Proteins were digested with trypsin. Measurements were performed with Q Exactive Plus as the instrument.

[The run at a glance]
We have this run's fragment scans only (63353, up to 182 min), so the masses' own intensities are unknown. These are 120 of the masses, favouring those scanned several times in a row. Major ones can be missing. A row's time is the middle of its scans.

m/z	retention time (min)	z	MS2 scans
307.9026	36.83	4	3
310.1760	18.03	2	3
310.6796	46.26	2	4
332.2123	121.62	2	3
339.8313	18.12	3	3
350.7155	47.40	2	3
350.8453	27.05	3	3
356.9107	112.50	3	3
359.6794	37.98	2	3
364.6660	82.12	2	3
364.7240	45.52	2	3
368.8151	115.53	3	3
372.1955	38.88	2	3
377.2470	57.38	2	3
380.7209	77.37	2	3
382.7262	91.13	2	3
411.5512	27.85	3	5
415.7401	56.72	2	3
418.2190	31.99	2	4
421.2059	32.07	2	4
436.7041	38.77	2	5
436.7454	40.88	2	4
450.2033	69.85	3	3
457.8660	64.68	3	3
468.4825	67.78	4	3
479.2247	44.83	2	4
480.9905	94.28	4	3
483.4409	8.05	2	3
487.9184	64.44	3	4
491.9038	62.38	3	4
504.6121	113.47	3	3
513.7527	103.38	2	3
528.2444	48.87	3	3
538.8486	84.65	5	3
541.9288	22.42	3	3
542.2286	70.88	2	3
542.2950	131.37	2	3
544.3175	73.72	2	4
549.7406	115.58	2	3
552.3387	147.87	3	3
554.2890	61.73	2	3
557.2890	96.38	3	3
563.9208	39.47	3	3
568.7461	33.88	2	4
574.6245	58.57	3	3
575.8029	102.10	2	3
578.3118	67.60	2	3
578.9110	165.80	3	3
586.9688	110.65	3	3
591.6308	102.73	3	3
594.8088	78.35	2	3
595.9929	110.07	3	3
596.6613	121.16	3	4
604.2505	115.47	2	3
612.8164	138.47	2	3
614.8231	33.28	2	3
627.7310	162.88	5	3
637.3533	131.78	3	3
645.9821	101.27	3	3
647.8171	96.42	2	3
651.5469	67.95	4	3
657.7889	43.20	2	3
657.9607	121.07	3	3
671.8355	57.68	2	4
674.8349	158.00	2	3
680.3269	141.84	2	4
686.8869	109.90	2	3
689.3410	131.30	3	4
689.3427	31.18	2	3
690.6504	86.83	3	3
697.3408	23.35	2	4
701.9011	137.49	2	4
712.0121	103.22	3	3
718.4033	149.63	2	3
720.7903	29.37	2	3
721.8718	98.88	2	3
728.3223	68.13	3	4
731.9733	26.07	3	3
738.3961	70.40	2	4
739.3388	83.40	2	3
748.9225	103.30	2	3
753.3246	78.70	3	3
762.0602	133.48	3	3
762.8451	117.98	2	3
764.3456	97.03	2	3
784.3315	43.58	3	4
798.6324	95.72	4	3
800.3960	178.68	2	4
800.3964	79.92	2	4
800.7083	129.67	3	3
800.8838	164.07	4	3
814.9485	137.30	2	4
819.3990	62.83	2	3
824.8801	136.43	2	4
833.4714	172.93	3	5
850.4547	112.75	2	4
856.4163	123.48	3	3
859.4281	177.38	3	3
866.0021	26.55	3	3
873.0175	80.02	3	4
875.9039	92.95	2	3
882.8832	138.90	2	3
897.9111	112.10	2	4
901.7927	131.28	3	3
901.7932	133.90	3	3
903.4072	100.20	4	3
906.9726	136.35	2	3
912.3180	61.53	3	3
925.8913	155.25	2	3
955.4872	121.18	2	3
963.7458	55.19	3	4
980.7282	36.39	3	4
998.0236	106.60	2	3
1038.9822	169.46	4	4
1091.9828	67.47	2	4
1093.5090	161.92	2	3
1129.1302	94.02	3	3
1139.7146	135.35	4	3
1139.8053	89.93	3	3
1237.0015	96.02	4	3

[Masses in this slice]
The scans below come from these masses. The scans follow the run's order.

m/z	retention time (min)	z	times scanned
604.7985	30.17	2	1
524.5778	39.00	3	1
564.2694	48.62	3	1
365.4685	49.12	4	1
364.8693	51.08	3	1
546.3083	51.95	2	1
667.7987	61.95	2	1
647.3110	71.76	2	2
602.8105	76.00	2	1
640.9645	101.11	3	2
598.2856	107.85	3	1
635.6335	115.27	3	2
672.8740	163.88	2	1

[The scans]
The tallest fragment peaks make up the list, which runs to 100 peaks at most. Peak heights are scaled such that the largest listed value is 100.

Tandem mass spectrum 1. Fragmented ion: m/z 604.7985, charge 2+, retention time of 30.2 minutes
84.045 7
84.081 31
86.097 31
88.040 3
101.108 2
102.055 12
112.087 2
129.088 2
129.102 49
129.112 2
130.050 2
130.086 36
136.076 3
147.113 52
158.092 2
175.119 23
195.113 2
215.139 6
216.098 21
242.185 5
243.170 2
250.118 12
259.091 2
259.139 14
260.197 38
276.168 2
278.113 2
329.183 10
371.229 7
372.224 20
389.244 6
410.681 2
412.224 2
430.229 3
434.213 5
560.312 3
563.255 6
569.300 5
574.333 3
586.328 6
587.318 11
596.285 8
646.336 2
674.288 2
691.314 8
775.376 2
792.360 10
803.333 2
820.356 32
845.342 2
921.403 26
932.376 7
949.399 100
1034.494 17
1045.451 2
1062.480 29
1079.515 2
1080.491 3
Annotated peaks: 949.399 b7; 147.113 y1; 129.102 y1-H2O; 260.197 y2; 130.086 y1-NH3; 820.356 b6; 84.081 imm K-NH3; 86.097 imm L/I; 1062.480 b8; 921.403 a7; 1034.494 a8; 102.055 imm E; 250.118 a2; 792.360 a6; 596.285 precursor-NH3++; 691.314 b5; 932.376 b7-NH3; 84.045 imm E-H2O; 371.229 y3-H2O; 563.255 b4; 434.213 b3; 242.185 y2-H2O; 136.076 imm Y; 259.091 internal-EE; 410.681 b6++; 1045.451 b8-NH3; 775.376 y6; 112.087 imm R-NH3; 674.288 b5-NH3; 278.113 b2; 803.333 b6-NH3; 101.108 imm K; 129.112 imm R; 646.336 y5; 243.170 y2-NH3
Potential peptides:
* NYREQEELK, 99%

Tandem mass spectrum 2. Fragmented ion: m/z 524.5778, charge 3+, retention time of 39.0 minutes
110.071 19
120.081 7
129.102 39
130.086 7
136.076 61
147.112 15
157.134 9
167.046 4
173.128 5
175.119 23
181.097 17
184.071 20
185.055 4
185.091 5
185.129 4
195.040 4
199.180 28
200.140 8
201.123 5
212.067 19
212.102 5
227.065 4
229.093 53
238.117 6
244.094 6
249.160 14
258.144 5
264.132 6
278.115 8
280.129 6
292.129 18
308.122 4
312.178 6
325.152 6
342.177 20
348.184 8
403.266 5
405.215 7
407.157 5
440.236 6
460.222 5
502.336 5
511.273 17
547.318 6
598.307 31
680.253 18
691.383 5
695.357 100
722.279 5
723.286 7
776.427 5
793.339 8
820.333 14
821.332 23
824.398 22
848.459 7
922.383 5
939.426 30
Annotated peaks: 695.357 y6; 136.076 imm Y; 229.093 b2; 598.307 y5; 939.426 y8; 175.119 y1; 824.398 y7; 342.177 b3; 110.071 imm H; 212.067 b2-NH3; 292.129 internal-YQ; 511.273 y4; 348.184 y6++; 405.215 internal-LYQ; 312.178 y2; 244.094 internal-QD; 325.152 b3-NH3; 264.132 internal-YQ-CO; 440.236 y3; 185.091 internal-PS; 407.157 internal-YQD
Potential peptides:
* NNLYQDEPSAQHR, 99%

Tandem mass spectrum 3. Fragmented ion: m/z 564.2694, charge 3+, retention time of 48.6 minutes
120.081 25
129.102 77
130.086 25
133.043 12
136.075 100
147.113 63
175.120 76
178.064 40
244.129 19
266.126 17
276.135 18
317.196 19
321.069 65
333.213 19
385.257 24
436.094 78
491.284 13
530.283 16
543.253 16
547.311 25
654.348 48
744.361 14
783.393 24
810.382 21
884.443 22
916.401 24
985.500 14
Annotated peaks: 136.075 imm Y; 129.102 y1-H2O; 147.113 y1; 654.348 y6; 130.086 y1-NH3; 783.393 y7; 884.443 y8; 333.213 y3; 543.253 b5; 985.500 y9; 491.284 y5
Potential peptides:
* NKANDYTTEYSASVK, 99%

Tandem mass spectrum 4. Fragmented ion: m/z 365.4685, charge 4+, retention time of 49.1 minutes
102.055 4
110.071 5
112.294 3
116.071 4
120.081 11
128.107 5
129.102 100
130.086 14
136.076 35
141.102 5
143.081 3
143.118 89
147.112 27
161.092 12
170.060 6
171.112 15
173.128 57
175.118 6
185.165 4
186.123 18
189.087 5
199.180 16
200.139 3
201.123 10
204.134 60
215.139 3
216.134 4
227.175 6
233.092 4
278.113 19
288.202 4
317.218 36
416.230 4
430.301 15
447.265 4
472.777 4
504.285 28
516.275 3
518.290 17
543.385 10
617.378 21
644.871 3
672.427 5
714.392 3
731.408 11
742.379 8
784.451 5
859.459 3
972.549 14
Annotated peaks: 129.102 y1-H2O; 143.118 a2; 204.134 y2; 317.218 y3; 147.112 y1; 186.123 y2-H2O; 430.301 y4; 171.112 b2; 130.086 y1-NH3; 543.385 y5; 672.427 y6; 102.055 imm E; 644.871 y12++
Potential peptides:
* AVTSKGDKELLIGK, 99%

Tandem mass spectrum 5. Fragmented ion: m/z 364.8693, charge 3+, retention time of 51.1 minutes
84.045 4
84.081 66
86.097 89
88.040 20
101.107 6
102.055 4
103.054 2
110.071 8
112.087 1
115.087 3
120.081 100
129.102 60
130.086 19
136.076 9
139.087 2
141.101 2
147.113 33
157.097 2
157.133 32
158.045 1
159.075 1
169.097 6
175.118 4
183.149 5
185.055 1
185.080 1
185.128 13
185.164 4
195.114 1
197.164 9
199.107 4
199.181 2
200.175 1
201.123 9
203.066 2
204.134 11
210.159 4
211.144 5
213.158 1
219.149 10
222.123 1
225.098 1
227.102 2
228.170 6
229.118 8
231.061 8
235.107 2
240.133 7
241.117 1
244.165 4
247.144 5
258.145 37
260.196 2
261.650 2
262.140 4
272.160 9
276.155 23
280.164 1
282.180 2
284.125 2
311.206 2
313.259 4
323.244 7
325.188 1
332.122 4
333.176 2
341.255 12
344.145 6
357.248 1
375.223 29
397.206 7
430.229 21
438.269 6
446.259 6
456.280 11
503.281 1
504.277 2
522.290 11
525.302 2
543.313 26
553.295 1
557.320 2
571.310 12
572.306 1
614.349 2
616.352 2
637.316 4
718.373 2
Annotated peaks: 120.081 imm F; 86.097 imm L/I; 84.081 imm K-NH3; 129.102 y1-H2O; 258.145 y2-H2O; 147.113 y1; 375.223 y3; 543.313 a5; 276.155 y2; 88.040 imm D; 130.086 y1-NH3; 341.255 b3; 571.310 b5; 522.290 y4; 456.280 b4; 219.149 internal-FV-CO; 201.123 internal-IN[+0.9840]-CO; 229.118 internal-IN[+0.9840]; 231.061 internal-N[+0.9840]D; 323.244 b3-H2O; 344.145 internal-IN[+0.9840]D; 228.170 b2; 101.107 a1; 438.269 b4-H2O; 247.144 internal-FV; 211.144 b2-NH3; 185.164 internal-VI-CO; 637.316 y5; 84.045 imm E-H2O; 102.055 imm E; 313.259 a3; 210.159 b2-H2O; 261.650 y4++; 203.066 internal-N[+0.9840]D-CO; 504.277 y4-H2O; 718.373 b6; 553.295 b5-H2O; 200.175 a2; 213.158 internal-VI
Potential peptides:
* KVIN[+0.9840]DFVEK, 99%

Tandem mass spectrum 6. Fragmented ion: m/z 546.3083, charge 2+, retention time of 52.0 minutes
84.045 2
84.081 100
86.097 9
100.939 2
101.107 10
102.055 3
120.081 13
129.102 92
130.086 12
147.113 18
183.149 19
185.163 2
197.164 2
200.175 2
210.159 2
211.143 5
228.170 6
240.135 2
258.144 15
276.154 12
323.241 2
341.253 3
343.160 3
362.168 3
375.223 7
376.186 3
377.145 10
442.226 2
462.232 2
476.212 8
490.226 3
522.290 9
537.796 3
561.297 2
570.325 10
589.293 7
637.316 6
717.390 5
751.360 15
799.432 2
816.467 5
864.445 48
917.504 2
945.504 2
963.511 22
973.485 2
Against scan 5, the neutral mass is about 0.98 Da lighter. Recurring here: scan 5's b2, b3, y1, y2, y3, y4 and y5. Moved by the same mass: scan 5's b5 to 570.325, b6 to 717.390.
Annotated peaks: 84.081 imm K-NH3; 129.102 y1-H2O; 864.445 y7; 963.511 y8; 147.113 y1; 258.144 y2-H2O; 751.360 y6; 120.081 imm F; 130.086 y1-NH3; 276.154 y2; 101.107 a1; 570.325 b5; 377.145 internal-NDF; 86.097 imm L/I; 522.290 y4; 476.212 internal-NDFV; 375.223 y3; 637.316 y5; 228.170 b2; 211.143 b2-NH3; 717.390 b6; 816.467 b7; 343.160 internal-IND; 490.226 internal-INDF; 102.055 imm E; 537.796 precursor-NH3++; 376.186 y6++; 362.168 internal-DFV; 341.253 b3; 200.175 a2; 323.241 b3-H2O; 442.226 internal-VIND; 917.504 a8; 799.432 b7-NH3; 945.504 b8; 84.045 imm E-H2O; 210.159 b2-H2O
Potential peptides:
* KVINDFVEK, 99%

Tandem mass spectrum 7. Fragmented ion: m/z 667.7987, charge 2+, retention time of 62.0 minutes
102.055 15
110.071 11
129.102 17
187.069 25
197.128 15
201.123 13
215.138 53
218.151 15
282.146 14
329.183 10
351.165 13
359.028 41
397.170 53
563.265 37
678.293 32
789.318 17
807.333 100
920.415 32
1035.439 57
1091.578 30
Annotated peaks: 807.333 y7; 1035.439 y9; 397.170 b4-H2O; 563.265 y5; 678.293 y6; 920.415 y8; 187.069 b2; 789.318 y7-H2O; 129.102 y1-H2O; 102.055 a1; 218.151 y2; 282.146 b3-H2O; 201.123 y2-NH3; 329.183 y3-H2O
Potential peptides:
* EGLDIEDSEEAK, 99%

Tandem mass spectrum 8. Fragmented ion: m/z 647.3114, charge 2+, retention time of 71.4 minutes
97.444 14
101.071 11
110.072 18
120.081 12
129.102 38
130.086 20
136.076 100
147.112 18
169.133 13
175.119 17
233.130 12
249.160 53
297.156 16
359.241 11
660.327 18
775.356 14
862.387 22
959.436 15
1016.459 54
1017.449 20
Annotated peaks: 136.076 imm Y; 1016.459 y10; 249.160 a2; 862.387 y8; 660.327 y6; 175.119 y1; 959.436 y9; 775.356 y7; 359.241 y3
Potential peptides:
* IYGPSDADDALR with an M+1 precursor, 99%

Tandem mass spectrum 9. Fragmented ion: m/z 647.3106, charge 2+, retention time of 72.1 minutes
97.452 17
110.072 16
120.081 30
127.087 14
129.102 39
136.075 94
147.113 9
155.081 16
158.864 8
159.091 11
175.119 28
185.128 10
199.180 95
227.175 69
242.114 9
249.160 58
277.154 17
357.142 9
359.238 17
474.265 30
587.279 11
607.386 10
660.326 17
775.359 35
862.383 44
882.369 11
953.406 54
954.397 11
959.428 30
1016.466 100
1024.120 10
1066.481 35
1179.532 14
Annotated peaks: 1016.466 y10; 136.075 imm Y; 249.160 a2; 862.383 y8; 775.359 y7; 959.428 y9; 474.265 y4; 175.119 y1; 660.326 y6; 277.154 b2; 359.238 y3; 155.081 internal-GP; 127.087 internal-GP-CO; 1179.532 y11; 185.128 internal-AL; 242.114 internal-GPS; 357.142 internal-GPSD
Potential peptides:
* IYGPSDADDALR with an M+1 precursor, 99%

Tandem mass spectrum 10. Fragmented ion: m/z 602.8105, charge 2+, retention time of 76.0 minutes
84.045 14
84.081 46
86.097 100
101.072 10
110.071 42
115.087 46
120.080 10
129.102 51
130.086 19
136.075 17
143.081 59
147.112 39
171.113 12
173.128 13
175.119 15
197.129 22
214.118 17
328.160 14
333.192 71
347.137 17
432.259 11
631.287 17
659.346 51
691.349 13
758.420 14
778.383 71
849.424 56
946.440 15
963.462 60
Annotated peaks: 333.192 y2; 778.383 y6; 963.462 y8; 143.081 b2; 849.424 y7; 129.102 y1-H2O; 115.087 a2; 84.081 imm K-NH3; 147.112 y1; 130.086 y1-NH3; 214.118 internal-VN; 347.137 internal-SC[+57.0215]V; 946.440 y8-NH3; 691.349 y5; 171.113 internal-AV; 432.259 y3
Potential peptides:
* AAVNASC[+57.0215]VVWK, 99%

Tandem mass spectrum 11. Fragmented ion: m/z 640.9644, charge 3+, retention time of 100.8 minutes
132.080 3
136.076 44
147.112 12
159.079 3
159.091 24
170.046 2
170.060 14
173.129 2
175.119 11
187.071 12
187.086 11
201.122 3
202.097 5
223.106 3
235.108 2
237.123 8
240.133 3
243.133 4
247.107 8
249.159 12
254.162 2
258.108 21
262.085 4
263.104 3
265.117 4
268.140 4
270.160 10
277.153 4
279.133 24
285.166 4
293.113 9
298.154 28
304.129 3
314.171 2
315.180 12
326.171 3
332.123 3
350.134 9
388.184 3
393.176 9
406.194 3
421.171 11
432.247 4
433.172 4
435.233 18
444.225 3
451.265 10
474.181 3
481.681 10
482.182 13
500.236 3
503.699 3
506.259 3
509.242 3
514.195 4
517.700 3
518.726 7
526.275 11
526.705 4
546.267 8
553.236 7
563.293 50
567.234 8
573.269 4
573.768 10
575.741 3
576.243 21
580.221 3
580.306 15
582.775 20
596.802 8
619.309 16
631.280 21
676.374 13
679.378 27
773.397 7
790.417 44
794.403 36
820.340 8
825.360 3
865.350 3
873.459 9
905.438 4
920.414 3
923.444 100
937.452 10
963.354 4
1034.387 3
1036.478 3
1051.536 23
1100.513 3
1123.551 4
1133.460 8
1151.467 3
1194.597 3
Annotated peaks: 563.293 y4; 136.076 imm Y; 790.417 y6; 279.133 y2; 258.108 b3; 435.233 y3; 676.374 y5; 421.171 b4; 937.452 y7; 350.134 internal-GEY; 873.459 y7-CH4SO; 393.176 a4; 546.267 y4-NH3; 773.397 y6-NH3; 1123.551 y9-CH4SO; 332.123 internal-GEY-H2O; 1100.513 y8; 388.184 internal-EYI-H2O; 406.194 internal-EYI; 314.171 internal-IEA
Potential peptides:
* AGEYIEASYM[+15.9949]NLQRPY, 99%

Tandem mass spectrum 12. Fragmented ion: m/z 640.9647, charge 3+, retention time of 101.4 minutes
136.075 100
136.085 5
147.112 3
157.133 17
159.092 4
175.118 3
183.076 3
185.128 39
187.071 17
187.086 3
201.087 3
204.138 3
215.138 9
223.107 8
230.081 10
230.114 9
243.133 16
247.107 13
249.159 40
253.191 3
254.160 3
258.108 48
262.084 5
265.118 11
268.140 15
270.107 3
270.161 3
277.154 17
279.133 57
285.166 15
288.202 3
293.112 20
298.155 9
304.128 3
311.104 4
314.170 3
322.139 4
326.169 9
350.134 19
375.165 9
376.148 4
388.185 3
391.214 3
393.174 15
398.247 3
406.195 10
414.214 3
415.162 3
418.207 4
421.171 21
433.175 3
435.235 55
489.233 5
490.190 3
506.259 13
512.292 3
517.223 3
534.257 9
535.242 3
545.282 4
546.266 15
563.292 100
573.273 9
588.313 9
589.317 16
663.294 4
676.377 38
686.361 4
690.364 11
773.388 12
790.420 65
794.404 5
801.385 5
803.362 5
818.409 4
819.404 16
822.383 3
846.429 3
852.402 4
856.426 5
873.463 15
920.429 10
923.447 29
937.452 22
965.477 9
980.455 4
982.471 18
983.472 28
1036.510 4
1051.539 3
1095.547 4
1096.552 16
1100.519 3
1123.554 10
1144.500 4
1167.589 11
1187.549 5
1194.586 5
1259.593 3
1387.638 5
Same precursor as scan 11. Shared peaks include that scan's b4, y2, y3, y4, y5, y6, y7 and y8.
Annotated peaks: 136.075 imm Y; 563.292 y4; 790.420 y6; 279.133 y2; 435.235 y3; 258.108 b3; 249.159 internal-YI-CO; 676.377 y5; 937.452 y7; 421.171 b4; 293.112 internal-EY; 350.134 internal-GEY; 187.071 internal-GE; 277.154 internal-YI; 243.133 internal-IE; 873.463 y7-CH4SO; 546.266 y4-NH3; 285.166 internal-QR; 393.174 a4; 506.259 a5; 773.388 y6-NH3; 265.118 internal-EY-CO; 920.429 y7-NH3; 1123.554 y9-CH4SO; 406.195 internal-EYI; 534.257 b5; 215.138 internal-IE-CO; 230.114 a3; 262.084 internal-M[+15.9949]N; 1194.586 y10-CH4SO; 1387.638 y11; 803.362 b8-H2O; 1187.549 y9; 545.282 y4-H2O; 311.104 internal-YM[+15.9949]; 418.207 y3-NH3; 663.294 b6; 322.139 internal-ASY; 388.185 internal-EYI-H2O; 304.128 internal-ASY-H2O; 1100.519 y8; 254.160 internal-RP; 201.087 internal-EA; 314.170 internal-IEA; 512.292 internal-NLQR; 183.076 internal-EA-H2O; 535.242 internal-EYIE
Potential peptides:
* AGEYIEASYM[+15.9949]NLQRPY, 99%

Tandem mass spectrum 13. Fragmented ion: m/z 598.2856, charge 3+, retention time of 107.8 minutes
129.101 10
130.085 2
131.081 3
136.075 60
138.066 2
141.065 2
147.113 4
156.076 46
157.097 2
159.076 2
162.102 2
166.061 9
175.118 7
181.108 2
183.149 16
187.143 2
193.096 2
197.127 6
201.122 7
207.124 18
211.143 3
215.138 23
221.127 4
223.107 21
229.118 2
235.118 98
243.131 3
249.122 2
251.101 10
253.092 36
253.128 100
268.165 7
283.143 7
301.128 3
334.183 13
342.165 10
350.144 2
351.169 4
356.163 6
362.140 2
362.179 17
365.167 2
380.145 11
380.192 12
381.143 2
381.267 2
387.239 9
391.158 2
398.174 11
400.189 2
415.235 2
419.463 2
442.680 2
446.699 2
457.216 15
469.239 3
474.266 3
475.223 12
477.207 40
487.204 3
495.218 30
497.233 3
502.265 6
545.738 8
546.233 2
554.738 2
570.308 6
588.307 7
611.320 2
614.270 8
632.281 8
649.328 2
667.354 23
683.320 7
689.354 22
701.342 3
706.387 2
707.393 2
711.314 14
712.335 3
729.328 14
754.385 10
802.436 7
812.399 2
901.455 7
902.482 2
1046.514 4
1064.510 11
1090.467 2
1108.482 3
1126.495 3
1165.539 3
Annotated peaks: 253.128 y2; 235.118 y2-H2O; 136.075 imm Y; 156.076 y1; 477.207 b4-H2O; 253.092 internal-HD; 495.218 b4; 215.138 a2; 667.354 y6; 362.179 b3-H2O; 183.149 internal-PI-CO; 457.216 y4; 729.328 b6; 711.314 b6-H2O; 334.183 y6++; 380.192 b3; 1064.510 y9; 754.385 y7; 632.281 internal-PHYFS; 268.165 internal-PIG; 901.455 y8; 356.163 b6-H2O++; 570.308 y5; 1046.514 y9-H2O; 1126.495 b9; 487.204 internal-HDPH; 301.128 internal-HY; 211.143 internal-PI; 1108.482 b9-H2O; 243.131 b2; 138.066 y1-H2O; 365.167 b6++; 350.144 internal-HDP; 446.699 b7++; 554.738 b9-H2O++; 415.235 internal-PIGF
Potential peptides:
* ELHDPHYFSPIGFPH, 99%

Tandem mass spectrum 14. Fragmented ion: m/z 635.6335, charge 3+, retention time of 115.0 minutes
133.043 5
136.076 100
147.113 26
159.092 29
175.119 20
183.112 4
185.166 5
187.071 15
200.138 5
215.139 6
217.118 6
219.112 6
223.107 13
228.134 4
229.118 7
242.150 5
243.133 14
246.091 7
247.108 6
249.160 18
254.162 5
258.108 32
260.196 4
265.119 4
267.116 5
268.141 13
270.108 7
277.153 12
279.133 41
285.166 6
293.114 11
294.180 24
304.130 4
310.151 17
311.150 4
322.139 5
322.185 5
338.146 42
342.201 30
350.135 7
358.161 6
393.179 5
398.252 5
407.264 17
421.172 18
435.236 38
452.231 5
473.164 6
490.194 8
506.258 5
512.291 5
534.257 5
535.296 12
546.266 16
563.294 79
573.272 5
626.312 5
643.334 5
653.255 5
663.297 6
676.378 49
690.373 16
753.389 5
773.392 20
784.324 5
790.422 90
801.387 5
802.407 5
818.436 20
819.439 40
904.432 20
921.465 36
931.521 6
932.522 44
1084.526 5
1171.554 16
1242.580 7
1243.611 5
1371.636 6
Against scan 11, the neutral mass is about 15.99 Da lighter. Recurring here: that scan's b3, b4, y2, y3, y4, y5 and y6. Shifted by that mass: scan 11's y7 to 921.465, y8 to 1084.526.
Annotated peaks: 136.076 imm Y; 790.422 y6; 563.294 y4; 676.378 y5; 279.133 y2; 435.236 y3; 921.465 y7; 258.108 b3; 904.432 y7-NH3; 773.392 y6-NH3; 421.172 b4; 249.160 internal-YI-CO; 546.266 y4-NH3; 1171.554 y9; 187.071 internal-GE; 243.133 internal-IE; 277.153 internal-YI; 293.114 internal-EY; 350.135 internal-GEY; 246.091 internal-MN; 285.166 internal-QR; 1371.636 y11; 215.139 internal-IE-CO; 663.297 b6; 200.138 internal-NL-CO; 534.257 b5; 506.258 a5; 393.179 a4; 1084.526 y8; 242.150 internal-LQ; 322.139 internal-ASY; 512.291 internal-NLQR; 398.252 internal-LQR; 254.162 internal-RP; 228.134 internal-NL; 304.130 internal-ASY-H2O; 265.119 internal-EY-CO
Potential peptides:
* AGEYIEASYMNLQRPY, 99%

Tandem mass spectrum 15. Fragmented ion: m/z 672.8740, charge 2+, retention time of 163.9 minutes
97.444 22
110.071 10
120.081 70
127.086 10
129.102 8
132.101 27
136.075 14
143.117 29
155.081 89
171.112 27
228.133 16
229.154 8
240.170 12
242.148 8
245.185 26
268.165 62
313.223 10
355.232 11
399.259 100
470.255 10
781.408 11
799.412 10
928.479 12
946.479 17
Annotated peaks: 399.259 y4; 155.081 internal-PG; 120.081 imm F; 268.165 internal-PGL; 143.117 a2; 171.112 b2; 132.101 y1; 245.185 y2; 946.479 b9; 228.133 b3; 928.479 b9-H2O; 355.232 internal-AGLL; 781.408 b8-H2O; 799.412 b8; 127.086 internal-PG-CO; 242.148 internal-AGL
Potential peptides:
* VAGLLEDTFPGLL, 99%

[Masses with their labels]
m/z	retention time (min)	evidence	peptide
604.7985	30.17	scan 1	NYREQEELK
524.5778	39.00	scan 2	NNLYQDEPSAQHR
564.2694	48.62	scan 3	NKANDYTTEYSASVK
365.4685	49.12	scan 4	AVTSKGDKELLIGK
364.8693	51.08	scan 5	KVIN[+0.9840]DFVEK
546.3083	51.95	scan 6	KVINDFVEK
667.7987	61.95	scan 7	EGLDIEDSEEAK
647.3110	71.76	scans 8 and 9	IYGPSDADDALR with an M+1 precursor
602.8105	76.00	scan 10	AAVNASC[+57.0215]VVWK
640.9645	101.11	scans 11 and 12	AGEYIEASYM[+15.9949]NLQRPY
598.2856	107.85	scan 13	ELHDPHYFSPIGFPH
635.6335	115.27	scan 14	AGEYIEASYMNLQRPY
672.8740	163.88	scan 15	VAGLLEDTFPGLL